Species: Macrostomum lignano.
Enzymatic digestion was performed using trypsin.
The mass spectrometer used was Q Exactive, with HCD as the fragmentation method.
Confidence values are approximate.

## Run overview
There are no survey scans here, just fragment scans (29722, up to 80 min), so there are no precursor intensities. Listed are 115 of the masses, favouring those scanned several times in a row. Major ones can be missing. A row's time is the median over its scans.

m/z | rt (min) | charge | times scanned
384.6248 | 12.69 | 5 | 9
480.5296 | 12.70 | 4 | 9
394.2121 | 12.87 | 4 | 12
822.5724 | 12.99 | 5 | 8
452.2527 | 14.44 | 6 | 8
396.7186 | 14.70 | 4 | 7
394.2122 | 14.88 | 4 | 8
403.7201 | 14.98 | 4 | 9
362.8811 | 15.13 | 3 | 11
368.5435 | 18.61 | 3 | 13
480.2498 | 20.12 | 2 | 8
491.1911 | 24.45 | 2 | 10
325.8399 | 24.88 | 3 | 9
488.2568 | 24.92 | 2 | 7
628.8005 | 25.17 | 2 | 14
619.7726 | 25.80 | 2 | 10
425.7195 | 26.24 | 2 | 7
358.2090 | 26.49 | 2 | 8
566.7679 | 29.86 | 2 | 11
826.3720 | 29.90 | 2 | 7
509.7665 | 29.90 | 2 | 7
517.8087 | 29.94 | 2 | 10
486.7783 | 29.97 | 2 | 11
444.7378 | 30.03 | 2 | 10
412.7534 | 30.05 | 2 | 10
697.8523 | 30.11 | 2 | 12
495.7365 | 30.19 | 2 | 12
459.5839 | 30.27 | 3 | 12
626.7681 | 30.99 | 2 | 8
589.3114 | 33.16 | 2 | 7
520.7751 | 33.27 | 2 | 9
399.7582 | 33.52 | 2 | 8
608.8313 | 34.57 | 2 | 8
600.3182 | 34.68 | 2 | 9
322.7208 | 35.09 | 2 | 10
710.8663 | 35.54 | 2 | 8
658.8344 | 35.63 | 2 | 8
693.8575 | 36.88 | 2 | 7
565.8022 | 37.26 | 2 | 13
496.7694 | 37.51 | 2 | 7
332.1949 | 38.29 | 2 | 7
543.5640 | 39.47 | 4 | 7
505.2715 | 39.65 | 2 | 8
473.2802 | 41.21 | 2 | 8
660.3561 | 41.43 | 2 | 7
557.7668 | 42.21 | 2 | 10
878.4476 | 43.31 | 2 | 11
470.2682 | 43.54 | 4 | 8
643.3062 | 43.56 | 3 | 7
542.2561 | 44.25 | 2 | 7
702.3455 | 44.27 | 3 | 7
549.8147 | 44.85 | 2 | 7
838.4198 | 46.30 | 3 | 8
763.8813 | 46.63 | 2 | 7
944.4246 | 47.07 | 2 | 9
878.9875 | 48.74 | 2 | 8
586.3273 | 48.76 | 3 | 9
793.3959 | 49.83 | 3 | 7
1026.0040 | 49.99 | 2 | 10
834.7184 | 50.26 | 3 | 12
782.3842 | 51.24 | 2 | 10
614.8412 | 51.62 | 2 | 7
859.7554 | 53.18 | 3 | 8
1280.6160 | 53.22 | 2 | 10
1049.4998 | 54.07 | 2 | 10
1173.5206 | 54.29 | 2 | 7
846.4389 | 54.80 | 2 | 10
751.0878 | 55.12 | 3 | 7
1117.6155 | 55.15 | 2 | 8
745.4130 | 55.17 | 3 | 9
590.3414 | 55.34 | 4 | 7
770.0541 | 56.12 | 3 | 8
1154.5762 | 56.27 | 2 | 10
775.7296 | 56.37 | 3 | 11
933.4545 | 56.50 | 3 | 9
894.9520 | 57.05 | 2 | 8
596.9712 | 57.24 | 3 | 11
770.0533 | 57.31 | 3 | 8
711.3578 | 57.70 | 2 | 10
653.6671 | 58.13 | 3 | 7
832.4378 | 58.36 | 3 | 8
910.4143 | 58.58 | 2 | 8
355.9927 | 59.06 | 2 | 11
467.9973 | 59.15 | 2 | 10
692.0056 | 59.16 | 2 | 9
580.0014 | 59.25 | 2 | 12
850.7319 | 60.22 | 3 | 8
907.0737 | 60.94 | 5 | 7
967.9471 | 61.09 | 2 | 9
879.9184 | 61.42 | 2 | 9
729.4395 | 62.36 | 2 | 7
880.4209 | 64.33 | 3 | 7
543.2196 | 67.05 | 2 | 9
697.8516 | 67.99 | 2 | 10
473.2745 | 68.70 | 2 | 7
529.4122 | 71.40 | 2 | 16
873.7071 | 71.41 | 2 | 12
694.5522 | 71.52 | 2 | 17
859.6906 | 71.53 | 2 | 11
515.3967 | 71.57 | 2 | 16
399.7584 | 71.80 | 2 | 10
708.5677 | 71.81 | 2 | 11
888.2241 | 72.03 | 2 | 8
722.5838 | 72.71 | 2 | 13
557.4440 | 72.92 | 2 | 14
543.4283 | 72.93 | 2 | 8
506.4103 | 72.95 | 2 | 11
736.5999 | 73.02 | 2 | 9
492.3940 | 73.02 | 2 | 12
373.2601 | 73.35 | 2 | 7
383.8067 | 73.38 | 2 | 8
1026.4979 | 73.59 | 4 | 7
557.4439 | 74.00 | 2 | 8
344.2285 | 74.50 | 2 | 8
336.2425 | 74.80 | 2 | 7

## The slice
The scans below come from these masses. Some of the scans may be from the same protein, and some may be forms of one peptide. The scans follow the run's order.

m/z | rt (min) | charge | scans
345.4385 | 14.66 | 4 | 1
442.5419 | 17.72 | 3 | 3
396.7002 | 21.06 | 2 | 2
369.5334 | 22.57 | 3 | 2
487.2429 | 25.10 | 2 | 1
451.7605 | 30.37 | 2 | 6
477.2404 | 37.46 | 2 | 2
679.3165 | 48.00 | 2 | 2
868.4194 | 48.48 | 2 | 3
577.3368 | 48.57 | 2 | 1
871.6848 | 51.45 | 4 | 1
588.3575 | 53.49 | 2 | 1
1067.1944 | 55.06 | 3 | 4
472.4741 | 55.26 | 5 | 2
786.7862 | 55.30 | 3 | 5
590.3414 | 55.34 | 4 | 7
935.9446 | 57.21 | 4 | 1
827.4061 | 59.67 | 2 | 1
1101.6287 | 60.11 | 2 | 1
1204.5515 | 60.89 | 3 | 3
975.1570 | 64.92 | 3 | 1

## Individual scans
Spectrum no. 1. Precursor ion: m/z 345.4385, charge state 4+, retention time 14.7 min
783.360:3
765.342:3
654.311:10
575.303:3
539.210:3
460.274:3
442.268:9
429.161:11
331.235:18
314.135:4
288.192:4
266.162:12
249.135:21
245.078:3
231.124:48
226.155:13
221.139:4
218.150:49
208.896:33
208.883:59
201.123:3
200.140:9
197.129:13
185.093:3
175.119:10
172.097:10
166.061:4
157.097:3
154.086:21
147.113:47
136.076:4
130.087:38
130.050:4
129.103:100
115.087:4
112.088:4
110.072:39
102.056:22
Interpreted peaks:
102.056  immonium E
110.072  immonium H
129.103  y(1)-H2O
130.087  y(1)-NH3
147.113  y(1)
200.140  y(2)-H2O
201.123  y(2)-NH3
218.150  y(2)
249.135  b(2)-NH3
266.162  b(2)
314.135  int PSE
331.235  y(3)
429.161  int PSED
442.268  y(4)-H2O
460.274  y(4)
575.303  y(5)
654.311  int PKPSED
Interpretation: KHPKPSEDELAK
Confidence: 0.99
Not ruled out: none found

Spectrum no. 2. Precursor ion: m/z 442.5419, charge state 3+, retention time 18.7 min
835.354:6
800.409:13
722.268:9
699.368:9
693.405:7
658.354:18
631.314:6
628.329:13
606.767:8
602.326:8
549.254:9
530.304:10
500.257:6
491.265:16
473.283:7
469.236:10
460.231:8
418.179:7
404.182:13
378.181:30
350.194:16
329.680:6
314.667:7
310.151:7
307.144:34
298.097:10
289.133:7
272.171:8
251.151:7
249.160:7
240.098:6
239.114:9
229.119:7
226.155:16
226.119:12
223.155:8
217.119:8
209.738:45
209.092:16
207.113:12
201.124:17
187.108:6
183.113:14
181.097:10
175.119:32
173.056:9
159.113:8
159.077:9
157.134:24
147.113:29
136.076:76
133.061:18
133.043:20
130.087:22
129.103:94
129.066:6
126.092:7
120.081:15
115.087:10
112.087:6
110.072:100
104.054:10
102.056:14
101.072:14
Interpreted peaks:
110.072  immonium H
129.103  y(1)-H2O
130.087  y(1)-NH3
133.043  immonium C(cam)
147.113  y(1)
226.155  y(2)-H2O
469.236  y(8)^2
606.767  y(10)^2
800.409  y(7)
Interpretation: IC(cam)DHKC(cam)PGNPK
Confidence: 0.80
Not ruled out: none found

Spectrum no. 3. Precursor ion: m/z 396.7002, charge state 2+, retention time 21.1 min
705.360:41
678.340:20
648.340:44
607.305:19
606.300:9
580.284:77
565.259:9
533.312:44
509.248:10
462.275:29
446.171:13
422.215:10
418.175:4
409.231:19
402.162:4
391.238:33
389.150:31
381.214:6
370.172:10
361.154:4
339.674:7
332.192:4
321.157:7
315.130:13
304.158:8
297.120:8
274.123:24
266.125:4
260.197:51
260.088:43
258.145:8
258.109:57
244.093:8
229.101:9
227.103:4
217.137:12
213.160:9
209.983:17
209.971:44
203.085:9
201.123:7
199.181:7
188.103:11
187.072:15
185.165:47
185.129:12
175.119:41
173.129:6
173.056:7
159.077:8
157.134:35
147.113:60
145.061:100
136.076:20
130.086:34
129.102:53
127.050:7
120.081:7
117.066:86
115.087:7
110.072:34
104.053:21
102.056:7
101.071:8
Interpreted peaks:
104.053  immonium M
117.066  a(2)
127.050  b(2)-H2O
129.102  y(1)-H2O
130.086  y(1)-NH3
145.061  b(2)
147.113  y(1)
159.077  int DA-CO
173.056  int GD
187.072  int DA
203.085  int AM
244.093  int GDA
258.109  int DAA
260.088  b(3)
260.197  y(2)
274.123  int AAM
315.130  int GDAA
389.150  int DAAM
391.238  y(3)
402.162  b(5)
462.275  y(4)
533.312  y(5)
648.340  y(6)
705.360  y(7)
Interpretation: SGDAAMIK
Confidence: 0.99
Not ruled out: none found

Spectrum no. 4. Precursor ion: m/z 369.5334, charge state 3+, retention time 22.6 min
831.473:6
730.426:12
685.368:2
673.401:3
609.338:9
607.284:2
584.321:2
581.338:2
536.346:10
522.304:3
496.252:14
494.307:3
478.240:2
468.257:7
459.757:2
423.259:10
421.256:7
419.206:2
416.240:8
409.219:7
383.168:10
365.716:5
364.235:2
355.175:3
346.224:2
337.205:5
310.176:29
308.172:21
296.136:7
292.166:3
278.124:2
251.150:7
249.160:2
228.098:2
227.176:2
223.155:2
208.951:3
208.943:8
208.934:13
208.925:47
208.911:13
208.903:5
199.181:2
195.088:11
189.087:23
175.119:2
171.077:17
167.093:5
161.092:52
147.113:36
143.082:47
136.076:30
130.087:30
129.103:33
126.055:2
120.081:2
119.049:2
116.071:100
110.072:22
Interpreted peaks:
110.072  immonium H
129.103  y(1)-H2O
130.087  y(1)-NH3
136.076  immonium Y
147.113  y(1)
161.092  a(2)
167.093  int GH-CO
171.077  b(2)-H2O
189.087  b(2)
195.088  int GH
199.181  int LI-CO
223.155  int HL-CO
227.176  int LI
251.150  int HL
278.124  int TGH-H2O
292.166  y(2)-H2O
296.136  int TGH
308.172  int GHL
310.176  y(2)
337.205  y(5)^2
364.235  int HLI
365.716  y(6)^2
383.168  int STGH
409.219  int TGHL
416.240  y(7)^2
421.256  int GHLI
423.259  y(3)
459.757  y(8)^2
536.346  y(4)
673.401  y(5)
730.426  y(6)
831.473  y(7)
Interpretation: STSTGHLIYK
Confidence: 0.99
Not ruled out: none found

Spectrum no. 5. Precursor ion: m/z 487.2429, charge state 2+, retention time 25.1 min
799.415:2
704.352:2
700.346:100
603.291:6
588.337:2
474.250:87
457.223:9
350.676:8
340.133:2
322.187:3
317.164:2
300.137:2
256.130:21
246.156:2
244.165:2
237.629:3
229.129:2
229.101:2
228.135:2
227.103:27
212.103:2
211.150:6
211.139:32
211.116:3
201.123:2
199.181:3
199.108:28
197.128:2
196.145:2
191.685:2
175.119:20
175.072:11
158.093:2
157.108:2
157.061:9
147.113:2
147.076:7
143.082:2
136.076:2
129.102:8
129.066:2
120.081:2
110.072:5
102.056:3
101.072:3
Interpreted peaks:
102.056  immonium E
147.076  a(2)
157.061  b(2)-H2O
157.108  y(1)-H2O
158.093  y(1)-NH3
175.072  b(2)
175.119  y(1)
197.128  int VP
199.108  int PE-CO
227.103  int PE
229.101  int PM
229.129  y(2)-NH3
237.629  y(4)^2
246.156  y(2)
256.130  b(3)-H2O
300.137  int PMA
350.676  y(6)^2
457.223  y(4)-NH3
474.250  y(4)
603.291  y(5)
700.346  y(6)
799.415  y(7)
Interpretation: SSVPEPMAR
Confidence: 0.99
Not ruled out: none found

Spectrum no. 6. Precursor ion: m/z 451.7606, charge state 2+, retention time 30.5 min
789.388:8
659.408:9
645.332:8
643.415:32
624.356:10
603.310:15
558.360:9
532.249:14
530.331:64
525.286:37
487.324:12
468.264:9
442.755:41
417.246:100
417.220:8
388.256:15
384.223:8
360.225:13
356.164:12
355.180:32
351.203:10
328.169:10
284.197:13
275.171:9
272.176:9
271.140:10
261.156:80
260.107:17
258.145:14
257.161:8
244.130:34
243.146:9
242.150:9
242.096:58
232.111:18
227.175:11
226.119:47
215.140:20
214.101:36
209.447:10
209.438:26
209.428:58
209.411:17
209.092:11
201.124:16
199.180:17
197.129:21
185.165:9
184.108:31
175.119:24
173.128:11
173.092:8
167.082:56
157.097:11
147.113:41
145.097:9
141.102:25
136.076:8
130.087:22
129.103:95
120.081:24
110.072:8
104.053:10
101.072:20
Interpreted peaks:
101.072  a(1)
104.053  immonium M
129.103  y(1)-H2O
130.087  y(1)-NH3
147.113  y(1)
157.097  int GV
199.180  int II-CO
227.175  int II
232.111  a(2)
242.096  b(2)-H2O
243.146  y(2)-H2O
244.130  y(2)-NH3
260.107  b(2)
261.156  y(2)
271.140  int GVN
284.197  int IIG
355.180  b(3)-H2O
356.164  b(3)-NH3
360.225  y(3)
384.223  int IGVN
417.246  y(4)
442.755  parent-H2O^2
468.264  b(4)-H2O
525.286  b(5)-H2O
530.331  y(5)
624.356  b(6)-H2O
643.415  y(6)
Interpretation: QMIIGVNK
Confidence: 0.99
Not ruled out: none found

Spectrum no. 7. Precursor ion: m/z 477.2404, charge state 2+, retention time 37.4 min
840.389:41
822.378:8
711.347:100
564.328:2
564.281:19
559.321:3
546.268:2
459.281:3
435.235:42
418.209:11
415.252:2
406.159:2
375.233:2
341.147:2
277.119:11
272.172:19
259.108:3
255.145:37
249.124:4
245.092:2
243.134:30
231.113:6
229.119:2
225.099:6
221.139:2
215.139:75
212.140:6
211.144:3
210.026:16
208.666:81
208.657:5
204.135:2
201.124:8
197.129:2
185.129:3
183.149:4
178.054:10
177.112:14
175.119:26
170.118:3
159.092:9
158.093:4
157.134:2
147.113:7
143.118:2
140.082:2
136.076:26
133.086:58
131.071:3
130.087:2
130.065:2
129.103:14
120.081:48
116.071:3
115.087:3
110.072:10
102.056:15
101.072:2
Interpreted peaks:
102.056  immonium E
120.081  immonium F
136.076  immonium Y
158.093  y(1)-NH3
175.119  y(1)
215.139  a(2)
243.134  b(2)
249.124  int EF-CO
255.145  y(2)-NH3
259.108  int EF-H2O
272.172  y(2)
277.119  int EF
406.159  int EFE
418.209  y(3)-NH3
435.235  y(3)
546.268  y(4)-H2O
564.281  y(4)
711.347  y(5)
822.378  y(6)-H2O
840.389  y(6)
Interpretation: IEFEYPR
Confidence: 0.99
Not ruled out: none found

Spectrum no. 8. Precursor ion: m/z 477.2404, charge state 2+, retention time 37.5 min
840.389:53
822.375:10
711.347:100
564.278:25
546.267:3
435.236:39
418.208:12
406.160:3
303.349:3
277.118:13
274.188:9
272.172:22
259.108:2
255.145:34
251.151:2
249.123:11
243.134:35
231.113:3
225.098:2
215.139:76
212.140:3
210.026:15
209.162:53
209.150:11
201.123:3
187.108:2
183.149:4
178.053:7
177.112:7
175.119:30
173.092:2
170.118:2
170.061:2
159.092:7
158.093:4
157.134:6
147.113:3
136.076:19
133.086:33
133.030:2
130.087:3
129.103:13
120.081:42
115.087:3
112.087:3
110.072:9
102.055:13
Same precursor as scan 7 and at about the same time. Recurring here: scan 7's b(2), y(1), y(2), y(3), y(4), y(5) and y(6).
Interpreted peaks:
102.055  immonium E
112.087  immonium R-NH3
120.081  immonium F
136.076  immonium Y
158.093  y(1)-NH3
175.119  y(1)
215.139  a(2)
243.134  b(2)
249.123  int EF-CO
255.145  y(2)-NH3
259.108  int EF-H2O
272.172  y(2)
277.118  int EF
406.160  int EFE
418.208  y(3)-NH3
435.236  y(3)
546.267  y(4)-H2O
564.278  y(4)
711.347  y(5)
822.375  y(6)-H2O
840.389  y(6)
Interpretation: IEFEYPR
Confidence: 0.99
Not ruled out: none found

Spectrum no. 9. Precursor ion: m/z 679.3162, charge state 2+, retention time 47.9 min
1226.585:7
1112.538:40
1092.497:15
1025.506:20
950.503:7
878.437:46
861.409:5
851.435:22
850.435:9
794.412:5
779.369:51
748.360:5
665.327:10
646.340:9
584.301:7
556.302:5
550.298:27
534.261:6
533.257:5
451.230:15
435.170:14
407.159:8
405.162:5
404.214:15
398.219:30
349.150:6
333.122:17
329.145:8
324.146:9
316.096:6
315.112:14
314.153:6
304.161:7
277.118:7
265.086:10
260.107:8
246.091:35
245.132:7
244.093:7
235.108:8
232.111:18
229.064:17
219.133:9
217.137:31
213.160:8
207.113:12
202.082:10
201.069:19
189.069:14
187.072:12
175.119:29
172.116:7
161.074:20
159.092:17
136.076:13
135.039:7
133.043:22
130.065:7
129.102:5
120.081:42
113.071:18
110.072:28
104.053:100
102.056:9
Interpreted peaks: no assignments
Interpretation: no reliable match

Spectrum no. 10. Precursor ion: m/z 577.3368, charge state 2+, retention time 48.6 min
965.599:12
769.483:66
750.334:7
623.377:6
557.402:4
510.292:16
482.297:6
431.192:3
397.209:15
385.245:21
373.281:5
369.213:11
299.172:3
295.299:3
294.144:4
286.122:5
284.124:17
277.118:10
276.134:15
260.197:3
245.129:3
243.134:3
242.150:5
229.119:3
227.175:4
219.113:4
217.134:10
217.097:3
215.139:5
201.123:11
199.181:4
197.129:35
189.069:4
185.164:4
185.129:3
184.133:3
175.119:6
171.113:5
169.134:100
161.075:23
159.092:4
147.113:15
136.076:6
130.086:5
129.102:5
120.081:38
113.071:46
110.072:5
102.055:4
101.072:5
Interpreted peaks:
129.102  y(1)-H2O
130.086  y(1)-NH3
147.113  y(1)
161.075  a(2)
189.069  b(2)
260.197  y(2)
284.124  int PDA
286.122  b(3)
373.281  y(3)
385.245  y(7)^2
397.209  int PDAI
510.292  int PDAIL
557.402  y(5)
623.377  int PDAILL
769.483  y(7)
965.599  y(9)
Interpretation: GMPVPDAILLK
Confidence: 0.98
Not ruled out: none found

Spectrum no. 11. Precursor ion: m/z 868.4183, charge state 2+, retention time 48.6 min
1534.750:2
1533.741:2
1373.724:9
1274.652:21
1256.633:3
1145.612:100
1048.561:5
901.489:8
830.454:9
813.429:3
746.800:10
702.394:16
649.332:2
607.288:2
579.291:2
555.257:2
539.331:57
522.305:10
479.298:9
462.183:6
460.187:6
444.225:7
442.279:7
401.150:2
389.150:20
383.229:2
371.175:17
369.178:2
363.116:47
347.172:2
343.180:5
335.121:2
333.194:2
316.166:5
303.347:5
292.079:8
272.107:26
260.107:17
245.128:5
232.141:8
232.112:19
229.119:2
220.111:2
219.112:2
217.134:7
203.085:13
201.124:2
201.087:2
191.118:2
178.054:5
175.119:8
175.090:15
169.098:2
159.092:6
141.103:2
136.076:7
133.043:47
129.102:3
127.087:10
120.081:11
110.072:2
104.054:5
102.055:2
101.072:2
Interpreted peaks:
101.072  immonium Q
102.055  immonium E
104.054  immonium M
120.081  immonium F
133.043  immonium C(cam)
136.076  immonium Y
175.090  a(2)
175.119  y(1)
191.118  int FA-CO
201.124  int VE-CO
203.085  b(2)
217.134  int PF-CO
219.112  int FA
229.119  int VE
232.112  int C(cam)V-CO
232.141  y(2)
245.128  int PF
260.107  int C(cam)V
292.079  int MC(cam)
316.166  int PFA
335.121  a(3)
347.172  int FAQ
363.116  b(3)
389.150  int C(cam)VE
442.279  y(4)
444.225  int PFAQ
462.183  b(4)
522.305  y(5)-NH3
539.331  y(5)
607.288  int PFAQY
702.394  y(6)
813.429  y(7)-NH3
830.454  y(7)
901.489  y(8)
1048.561  y(9)
1145.612  y(10)
1256.633  y(11)-H2O
1274.652  y(11)
1373.724  y(12)
1533.741  y(13)
1534.750  y(13) M+1
Interpretation: AMC(cam)VEPFAQYPPLGR
Confidence: 0.99
Not ruled out: none found

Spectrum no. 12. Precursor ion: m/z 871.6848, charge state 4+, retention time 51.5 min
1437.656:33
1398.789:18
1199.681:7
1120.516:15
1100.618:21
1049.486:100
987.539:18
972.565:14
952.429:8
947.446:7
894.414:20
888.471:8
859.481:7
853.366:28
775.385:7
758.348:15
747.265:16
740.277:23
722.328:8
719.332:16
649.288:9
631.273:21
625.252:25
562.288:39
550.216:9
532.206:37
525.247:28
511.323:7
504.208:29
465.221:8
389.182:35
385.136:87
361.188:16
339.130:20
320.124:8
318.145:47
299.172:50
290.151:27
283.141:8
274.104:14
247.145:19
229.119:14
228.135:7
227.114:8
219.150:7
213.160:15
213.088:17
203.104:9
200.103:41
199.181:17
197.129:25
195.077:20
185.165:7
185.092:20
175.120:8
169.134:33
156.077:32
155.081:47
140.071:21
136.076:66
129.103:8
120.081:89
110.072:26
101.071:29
Interpreted peaks:
101.071  immonium Q
110.072  immonium H
120.081  immonium F
136.076  immonium Y
155.081  int PG
156.077  y(1)
169.134  int PV-CO
185.165  int VI-CO
197.129  int PV
200.103  int AQ
203.104  a(2)
213.088  b(2)-H2O
213.160  int VI
219.150  int FV-CO
227.114  y(2)
228.135  int QV
229.119  int LD
247.145  int FV
274.104  int TGD
283.141  int PGQ
299.172  int VAQ
318.145  y(8)^3
320.124  int GDF
385.136  b(4)-H2O
389.182  int PGYA
465.221  y(4)
525.247  y(9)^2
532.206  b(5)-H2O
550.216  b(5)
625.252  y(5)
631.273  b(6)-H2O
649.288  b(6)
719.332  y(13)^2
722.328  int PVLDC(cam)H
740.277  y(6)
853.366  y(7)
947.446  b(9)
952.429  y(8)
1049.486  y(9)
1120.516  y(10)
1437.656  y(13)
Interpretation: ETGDFVAQVIVLNHPGQIQPGYAPVLDC(cam)HTAH
Confidence: 0.90
Not ruled out: none found

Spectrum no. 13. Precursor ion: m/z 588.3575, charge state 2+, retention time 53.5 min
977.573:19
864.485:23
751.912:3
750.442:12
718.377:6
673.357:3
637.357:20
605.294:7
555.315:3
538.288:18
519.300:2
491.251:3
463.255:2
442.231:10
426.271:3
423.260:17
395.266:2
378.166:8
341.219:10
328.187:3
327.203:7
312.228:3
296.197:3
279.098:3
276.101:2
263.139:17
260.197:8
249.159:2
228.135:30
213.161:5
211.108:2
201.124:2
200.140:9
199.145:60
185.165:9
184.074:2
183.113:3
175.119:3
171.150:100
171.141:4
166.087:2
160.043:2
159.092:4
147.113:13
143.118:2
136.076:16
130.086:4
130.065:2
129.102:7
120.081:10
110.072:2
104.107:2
Interpreted peaks:
129.102  y(1)-H2O
130.086  y(1)-NH3
136.076  immonium Y
147.113  y(1)
171.150  a(2)
185.165  int VL-CO
199.145  b(2)
200.140  int LN-CO
213.161  int VL
228.135  int LN
260.197  y(2)
279.098  int DY
312.228  b(3)
327.203  int VLN
328.187  int IVD
341.219  int LNI
378.166  int VDY
423.260  y(3)
426.271  b(4)
442.231  int NIVD
491.251  int IVDY
538.288  y(4)
637.357  y(5)
750.442  y(6)
864.485  y(7)
977.573  y(8)
Interpretation: VVLNIVDYIK
Confidence: 0.99
Not ruled out: none found

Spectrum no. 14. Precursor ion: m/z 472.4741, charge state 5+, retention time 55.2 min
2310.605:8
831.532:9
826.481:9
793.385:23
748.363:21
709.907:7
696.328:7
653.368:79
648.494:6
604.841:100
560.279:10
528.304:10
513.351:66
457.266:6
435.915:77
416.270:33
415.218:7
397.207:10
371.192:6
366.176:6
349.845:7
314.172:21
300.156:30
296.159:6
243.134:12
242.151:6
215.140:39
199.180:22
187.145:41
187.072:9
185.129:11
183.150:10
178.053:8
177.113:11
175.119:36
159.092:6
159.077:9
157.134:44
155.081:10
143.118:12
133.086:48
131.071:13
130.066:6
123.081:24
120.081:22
Interpreted peaks:
157.134  int AL-CO
159.077  int DA-CO
175.119  y(1)
185.129  int AL
187.072  int DA
187.145  a(2)
215.140  b(2)
243.134  int IE
296.159  int IEA-H2O
300.156  int ALD
314.172  int IEA
371.192  int ALDA
435.915  y(11)^3
457.266  b(4)
513.351  y(4)
528.304  b(5)
604.841  y(10)^2
653.368  y(11)^2
696.328  int PERPTD
709.907  y(12)^2
826.481  y(7)
Interpretation: TLIEALDAIIPPERPTDKPLR
Confidence: 0.90
Not ruled out: none found

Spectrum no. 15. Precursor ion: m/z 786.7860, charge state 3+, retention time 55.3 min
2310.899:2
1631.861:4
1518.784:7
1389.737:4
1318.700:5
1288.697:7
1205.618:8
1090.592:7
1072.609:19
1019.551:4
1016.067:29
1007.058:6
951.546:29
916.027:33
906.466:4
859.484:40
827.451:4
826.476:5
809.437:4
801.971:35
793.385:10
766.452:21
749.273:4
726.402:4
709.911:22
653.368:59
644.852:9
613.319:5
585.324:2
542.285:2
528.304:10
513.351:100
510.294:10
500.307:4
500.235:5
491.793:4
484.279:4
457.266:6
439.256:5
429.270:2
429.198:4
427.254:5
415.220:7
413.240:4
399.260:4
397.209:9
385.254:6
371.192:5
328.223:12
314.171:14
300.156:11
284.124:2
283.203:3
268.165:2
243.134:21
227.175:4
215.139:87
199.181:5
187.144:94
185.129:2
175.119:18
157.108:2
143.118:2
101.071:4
The same neutral mass as scan 14, in a different charge state and at about the same time. Shared peaks include scan 14's b(2), b(4), b(5), y(1), y(4), y(7), y(11)^2 and y(12)^2.
Interpreted peaks:
157.108  y(1)-H2O
175.119  y(1)
185.129  int AL
187.144  a(2)
199.181  int LI-CO
215.139  b(2)
227.175  int LI
243.134  int IE
300.156  int ALD
314.171  int IEA
328.223  b(3)
371.192  int ALDA
385.254  y(3)
413.240  int LDAI
427.254  int LIEA
429.198  int EALD
429.270  a(4)
439.256  b(4)-H2O
457.266  b(4)
491.793  y(8)^2
500.307  a(5)
510.294  b(5)-H2O
513.351  y(4)
528.304  b(5)
644.852  y(11)-NH3^2
653.368  y(11)^2
709.911  y(12)^2
766.452  y(13)^2
801.971  y(14)^2
809.437  b(8)-H2O
826.476  y(7)
827.451  b(8)
859.484  y(15)^2
916.027  y(16)^2
951.546  y(17)^2
1007.058  y(18)-H2O^2
1016.067  y(18)^2
1072.609  y(19)^2
1288.697  y(11)-NH3
Interpretation: TLIEALDAIIPPERPTDKPLR
Confidence: 0.99
Not ruled out: none found

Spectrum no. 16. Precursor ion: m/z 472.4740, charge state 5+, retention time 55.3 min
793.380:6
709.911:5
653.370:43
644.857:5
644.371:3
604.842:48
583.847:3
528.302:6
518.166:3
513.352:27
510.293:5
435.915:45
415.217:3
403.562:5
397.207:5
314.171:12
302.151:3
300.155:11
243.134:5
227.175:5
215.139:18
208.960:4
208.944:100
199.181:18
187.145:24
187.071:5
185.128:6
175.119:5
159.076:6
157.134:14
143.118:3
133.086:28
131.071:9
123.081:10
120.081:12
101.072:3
The same precursor as scan 14 and at about the same time. The peaks in common include scan 14's b(2), b(5), y(1), y(4), y(10)^2, y(11)^2, y(11)^3 and y(12)^2.
Interpreted peaks:
157.134  int AL-CO
159.076  int DA-CO
175.119  y(1)
185.128  int AL
187.071  int DA
187.145  a(2)
199.181  int LI-CO
215.139  b(2)
227.175  int LI
243.134  int IE
300.155  int ALD
314.171  int IEA
403.562  y(10)^3
435.915  y(11)^3
510.293  b(5)-H2O
513.352  y(4)
528.302  b(5)
604.842  y(10)^2
644.857  y(11)-NH3^2
653.370  y(11)^2
709.911  y(12)^2
Interpretation: TLIEALDAIIPPERPTDKPLR
Confidence: 0.90
Not ruled out: none found

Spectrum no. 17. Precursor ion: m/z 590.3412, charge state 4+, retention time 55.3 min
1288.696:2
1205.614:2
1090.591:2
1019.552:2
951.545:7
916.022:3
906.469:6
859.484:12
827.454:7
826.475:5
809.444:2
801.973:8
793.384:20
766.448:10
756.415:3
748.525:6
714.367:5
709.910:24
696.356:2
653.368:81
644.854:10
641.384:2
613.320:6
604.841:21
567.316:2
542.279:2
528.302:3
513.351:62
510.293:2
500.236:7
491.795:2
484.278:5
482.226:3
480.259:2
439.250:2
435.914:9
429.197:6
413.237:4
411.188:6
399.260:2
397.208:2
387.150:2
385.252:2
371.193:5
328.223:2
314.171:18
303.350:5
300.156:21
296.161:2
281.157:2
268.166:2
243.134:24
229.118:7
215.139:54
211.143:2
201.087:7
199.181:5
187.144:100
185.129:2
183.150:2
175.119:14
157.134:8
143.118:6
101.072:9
The same neutral mass as scan 15, at another charge and at about the same time. The peaks in common include scan 15's y(8)^2, y(11)^2, y(12)^2, y(13)^2, y(14)^2, y(15)^2, y(16)^2 and y(17)^2.
Interpreted peaks:
157.134  int AL-CO
175.119  y(1)
183.150  int IP-CO
185.129  int AL
187.144  a(2)
201.087  int EA
211.143  int IP
215.139  b(2)
229.118  int LD
243.134  int IE
296.161  int IEA-H2O
300.156  int ALD
314.171  int IEA
328.223  b(3)
371.193  int ALDA
385.252  y(3)
413.237  int LDAI
429.197  int EALD
435.914  y(11)^3
480.259  int PPER
491.795  y(8)^2
510.293  b(5)-H2O
513.351  y(4)
528.302  b(5)
604.841  y(10)^2
641.384  b(6)
644.854  y(11)-NH3^2
653.368  y(11)^2
709.910  y(12)^2
756.415  b(7)
766.448  y(13)^2
801.973  y(14)^2
809.444  b(8)-H2O
826.475  y(7)
827.454  b(8)
859.484  y(15)^2
916.022  y(16)^2
951.545  y(17)^2
1288.696  y(11)-NH3
Interpretation: TLIEALDAIIPPERPTDKPLR
Confidence: 0.99
Not ruled out: none found

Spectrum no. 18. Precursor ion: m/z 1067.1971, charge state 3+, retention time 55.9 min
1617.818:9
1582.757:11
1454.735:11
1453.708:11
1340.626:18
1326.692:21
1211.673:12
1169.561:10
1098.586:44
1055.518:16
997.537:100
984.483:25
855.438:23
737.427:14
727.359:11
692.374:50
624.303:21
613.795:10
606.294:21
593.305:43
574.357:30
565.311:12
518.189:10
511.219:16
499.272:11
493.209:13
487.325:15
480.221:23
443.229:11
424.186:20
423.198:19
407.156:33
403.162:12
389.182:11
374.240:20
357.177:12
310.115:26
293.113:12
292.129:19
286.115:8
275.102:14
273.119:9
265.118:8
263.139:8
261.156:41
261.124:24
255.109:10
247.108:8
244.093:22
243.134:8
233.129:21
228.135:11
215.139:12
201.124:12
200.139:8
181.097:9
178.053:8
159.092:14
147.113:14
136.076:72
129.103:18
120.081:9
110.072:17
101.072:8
Interpreted peaks: no assignments
Interpretation: none found

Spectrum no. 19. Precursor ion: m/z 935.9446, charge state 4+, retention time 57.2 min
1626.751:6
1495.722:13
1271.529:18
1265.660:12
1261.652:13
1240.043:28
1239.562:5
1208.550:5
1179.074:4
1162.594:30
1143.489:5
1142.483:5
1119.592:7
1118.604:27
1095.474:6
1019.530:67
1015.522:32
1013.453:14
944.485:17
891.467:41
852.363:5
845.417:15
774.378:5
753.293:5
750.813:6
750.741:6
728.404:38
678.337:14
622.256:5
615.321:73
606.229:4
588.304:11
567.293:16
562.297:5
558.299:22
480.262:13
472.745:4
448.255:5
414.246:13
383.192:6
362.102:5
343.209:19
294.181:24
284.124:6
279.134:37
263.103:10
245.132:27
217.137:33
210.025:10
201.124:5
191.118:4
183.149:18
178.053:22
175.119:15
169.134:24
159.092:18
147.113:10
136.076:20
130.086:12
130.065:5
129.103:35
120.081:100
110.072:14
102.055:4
Interpreted peaks:
102.055  immonium E
110.072  immonium H
120.081  immonium F
129.103  y(1)-H2O
130.086  y(1)-NH3
136.076  immonium Y
147.113  y(1)
159.092  immonium W
284.124  int PDA
294.181  y(2)
383.192  int PDAV
448.255  b(4)
472.745  b(9)^2
480.262  y(3)
562.297  b(5)
567.293  y(4)
678.337  int PISGWH
774.378  b(7)
845.417  b(8)
944.485  b(9)
1013.453  y(8)
1015.522  b(10)
1142.483  y(9)
1143.489  y(9) M+1
1162.594  b(11)
1240.043  y(21)^2
1261.652  b(12)
1271.529  y(10)
Interpretation: KVGYNPDAVAFVPISGWHGDNMIEESNNMSWFK selected as M+1
Confidence: 0.90
Not ruled out: none found

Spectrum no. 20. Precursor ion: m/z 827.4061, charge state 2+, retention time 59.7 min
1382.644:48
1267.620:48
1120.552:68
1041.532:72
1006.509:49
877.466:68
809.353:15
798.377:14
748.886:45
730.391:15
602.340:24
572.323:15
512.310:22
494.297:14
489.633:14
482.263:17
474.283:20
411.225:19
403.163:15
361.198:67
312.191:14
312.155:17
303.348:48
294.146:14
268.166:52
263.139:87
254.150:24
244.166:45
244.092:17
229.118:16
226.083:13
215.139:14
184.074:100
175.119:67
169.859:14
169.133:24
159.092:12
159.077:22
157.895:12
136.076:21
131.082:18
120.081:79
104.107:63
Interpreted peaks:
120.081  immonium F
131.082  a(2)
159.077  b(2)
159.092  immonium W
175.119  y(1)
215.139  int TI
226.083  int NE-H2O
229.118  int ID
244.092  int NE
244.166  a(3)
254.150  b(3)-H2O
361.198  y(2)
474.283  y(3)
602.340  y(4)
730.391  y(5)
877.466  y(6)
1006.509  y(7)
1120.552  y(8)
1267.620  y(9)
1382.644  y(10)
Interpretation: GTIDFNEFQQLWR
Confidence: 0.99
Not ruled out: none found

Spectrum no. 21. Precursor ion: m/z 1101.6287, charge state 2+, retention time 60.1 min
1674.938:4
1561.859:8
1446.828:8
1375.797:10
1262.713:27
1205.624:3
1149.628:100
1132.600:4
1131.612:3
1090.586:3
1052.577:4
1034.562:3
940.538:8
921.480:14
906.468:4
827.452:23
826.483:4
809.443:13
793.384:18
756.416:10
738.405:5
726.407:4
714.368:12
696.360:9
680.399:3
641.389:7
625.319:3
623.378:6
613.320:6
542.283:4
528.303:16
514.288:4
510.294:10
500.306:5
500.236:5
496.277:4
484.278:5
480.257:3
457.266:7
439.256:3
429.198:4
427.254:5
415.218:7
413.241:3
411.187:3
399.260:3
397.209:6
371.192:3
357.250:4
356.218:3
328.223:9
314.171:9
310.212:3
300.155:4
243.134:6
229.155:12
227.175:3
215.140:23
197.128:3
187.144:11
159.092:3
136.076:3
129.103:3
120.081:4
Against scan 14, the neutral mass is about 156.09 Da lighter. Recurring here: that scan's b(2), b(4) and b(5). Shifted by that mass: scan 14's y(4) to 357.250 (y(3) here).
Interpreted peaks:
187.144  a(2)
197.128  b(2)-H2O
215.140  b(2)
227.175  int LI
229.155  y(2)
243.134  int IE
300.155  int ALD
310.212  b(3)-H2O
314.171  int IEA
328.223  b(3)
356.218  int LIE
357.250  y(3)
371.192  int ALDA
413.241  int LDAI
427.254  int LIEA
429.198  int EALD
439.256  b(4)-H2O
457.266  b(4)
480.257  int PPER
500.306  a(5)
510.294  b(5)-H2O
528.303  b(5)
623.378  b(6)-H2O
641.389  b(6)
738.405  b(7)-H2O
756.416  b(7)
809.443  b(8)-H2O
826.483  y(7)
827.452  b(8)
940.538  b(9)
1034.562  y(9)-H2O
1052.577  y(9)
1131.612  y(10)-H2O
1132.600  y(10)-NH3
1149.628  y(10)
1262.713  y(11)
1375.797  y(12)
1446.828  y(13)
1561.859  y(14)
1674.938  y(15)
Interpretation: TLIEALDAIIPPERPTDKPL
Confidence: 0.99
Not ruled out: none found

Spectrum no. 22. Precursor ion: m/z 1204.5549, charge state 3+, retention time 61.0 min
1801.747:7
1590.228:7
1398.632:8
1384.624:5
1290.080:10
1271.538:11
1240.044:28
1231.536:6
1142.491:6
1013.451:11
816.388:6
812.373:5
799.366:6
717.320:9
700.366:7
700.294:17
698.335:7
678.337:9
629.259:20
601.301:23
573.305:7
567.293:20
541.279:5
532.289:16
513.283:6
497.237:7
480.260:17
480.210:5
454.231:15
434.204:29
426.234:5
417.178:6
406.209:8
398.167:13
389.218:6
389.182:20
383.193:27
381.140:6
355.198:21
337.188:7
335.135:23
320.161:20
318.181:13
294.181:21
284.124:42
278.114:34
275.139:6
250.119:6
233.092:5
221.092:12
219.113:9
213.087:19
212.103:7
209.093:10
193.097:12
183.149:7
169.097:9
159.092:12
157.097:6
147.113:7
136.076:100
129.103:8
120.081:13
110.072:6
Interpreted peaks:
110.072  immonium H
120.081  immonium F
129.103  a(2)
136.076  immonium Y
147.113  y(1)
157.097  b(2)
159.092  immonium W
193.097  int GY-CO
212.103  int NP
213.087  int PD
219.113  int AF
221.092  int GY
250.119  int YN-CO
278.114  int YN
284.124  int PDA
294.181  y(2)
318.181  int VAF
320.161  b(3)
335.135  int GYN
355.198  int PISG
383.193  int PDAV
389.218  int AVAF
398.167  int NPDA
406.209  a(4)
417.178  b(4)-NH3
434.204  b(4)
454.231  int PDAVA
480.260  y(3)
541.279  int PISGW
567.293  y(4)
601.301  int PDAVAF
629.259  b(6)-NH3
678.337  int PISGWH
698.335  y(5)
700.294  b(7)-NH3
717.320  b(7)
799.366  b(8)-NH3
812.373  y(6)
816.388  b(8)
1013.451  y(8)
1142.491  y(9)
1231.536  y(21)-NH3^2
1240.044  y(21)^2
1271.538  y(10)
1384.624  y(11)
1398.632  y(24)^2
1801.747  y(15)
Interpretation: VGYNPDAVAFVPISGWHGDNMIEESNNMSWFK
Confidence: 0.99
Not ruled out: none found

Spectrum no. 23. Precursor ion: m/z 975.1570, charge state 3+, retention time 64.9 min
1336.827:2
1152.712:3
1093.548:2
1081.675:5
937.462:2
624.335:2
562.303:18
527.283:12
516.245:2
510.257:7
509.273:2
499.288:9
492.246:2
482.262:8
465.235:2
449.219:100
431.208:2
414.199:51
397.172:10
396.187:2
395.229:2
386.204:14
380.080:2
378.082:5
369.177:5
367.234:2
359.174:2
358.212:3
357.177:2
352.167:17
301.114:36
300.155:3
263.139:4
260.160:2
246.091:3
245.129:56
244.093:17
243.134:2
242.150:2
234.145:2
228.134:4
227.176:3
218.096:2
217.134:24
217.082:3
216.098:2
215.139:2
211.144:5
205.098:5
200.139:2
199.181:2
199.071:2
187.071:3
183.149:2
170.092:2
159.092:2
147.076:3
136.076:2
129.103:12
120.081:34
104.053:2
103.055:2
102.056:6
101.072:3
Interpreted peaks: no assignments
Interpretation: unknown

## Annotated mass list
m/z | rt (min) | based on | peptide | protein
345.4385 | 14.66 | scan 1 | KHPKPSEDELAK | Uncharacterized protein (A0A267EC58)
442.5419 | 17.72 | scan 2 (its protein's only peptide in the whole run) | IC(cam)DHKC(cam)PGNPK (uncertain) | WSC domain-containing protein (A0A267H4Y7), if the peptide is right (rests on one peptide)
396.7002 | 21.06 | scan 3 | SGDAAMIK | Elongation factor 1-alpha (A0A1I8GGZ6)
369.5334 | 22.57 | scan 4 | STSTGHLIYK | Elongation factor 1-alpha (A0A1I8GGZ6)
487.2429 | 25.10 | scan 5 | SSVPEPMAR | Translocon-associated protein subunit delta (A0A1I8H447)
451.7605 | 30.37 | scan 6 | QMIIGVNK | Elongation factor 1-alpha (A0A1I8GGZ6)
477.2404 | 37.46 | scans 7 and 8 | IEFEYPR | Translocon-associated protein subunit delta (A0A1I8H447)
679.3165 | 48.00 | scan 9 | no label | -
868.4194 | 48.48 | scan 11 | AMC(cam)VEPFAQYPPLGR | Elongation factor 1-alpha (A0A1I8GGZ6)
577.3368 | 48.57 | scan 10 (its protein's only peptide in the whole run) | GMPVPDAILLK | RIIa domain-containing protein (A0A1I8HGE6) (rests on one peptide)
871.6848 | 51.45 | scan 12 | ETGDFVAQVIVLNHPGQIQPGYAPVLDC(cam)HTAH | Elongation factor 1-alpha (A0A1I8GGZ6)
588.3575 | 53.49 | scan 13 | VVLNIVDYIK | Uncharacterized protein (A0A267EC58)
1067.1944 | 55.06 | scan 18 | no label | -
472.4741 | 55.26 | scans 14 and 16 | TLIEALDAIIPPERPTDKPLR | Elongation factor 1-alpha (A0A1I8GGZ6)
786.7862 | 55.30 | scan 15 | TLIEALDAIIPPERPTDKPLR | Elongation factor 1-alpha (A0A1I8GGZ6)
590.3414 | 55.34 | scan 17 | TLIEALDAIIPPERPTDKPLR | Elongation factor 1-alpha (A0A1I8GGZ6)
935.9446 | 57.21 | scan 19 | KVGYNPDAVAFVPISGWHGDNMIEESNNMSWFK selected as M+1 | Elongation factor 1-alpha (A0A1I8GGZ6)
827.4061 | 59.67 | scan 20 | GTIDFNEFQQLWR | Translocon-associated protein subunit delta (A0A1I8H447)
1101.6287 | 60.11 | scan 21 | TLIEALDAIIPPERPTDKPL | Elongation factor 1-alpha (A0A1I8GGZ6)
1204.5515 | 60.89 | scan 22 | VGYNPDAVAFVPISGWHGDNMIEESNNMSWFK | Elongation factor 1-alpha (A0A1I8GGZ6)
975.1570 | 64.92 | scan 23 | no label | -

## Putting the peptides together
- Scans 1 and 13: 2 peptides of Uncharacterized protein (BOX15_Mlig013167g5, A0A267EC58). These scans cover residues 77-98 of its 114 residues.
- Scans 3, 4, 6, 11, 12, 14, 15, 16, 17, 19, 21 and 22: 9 peptides of Elongation factor 1-alpha (A0A1I8GGZ6). These scans cover residues 22-31, 148-155, 181-213, 234-254, 403-410, 416-430 and 834-865 of its 961 residues.
- Scans 5, 7, 8 and 20: 3 peptides of Translocon-associated protein subunit delta (A0A1I8H447). These scans cover residues 105-120 and 188-200 of its 307 residues.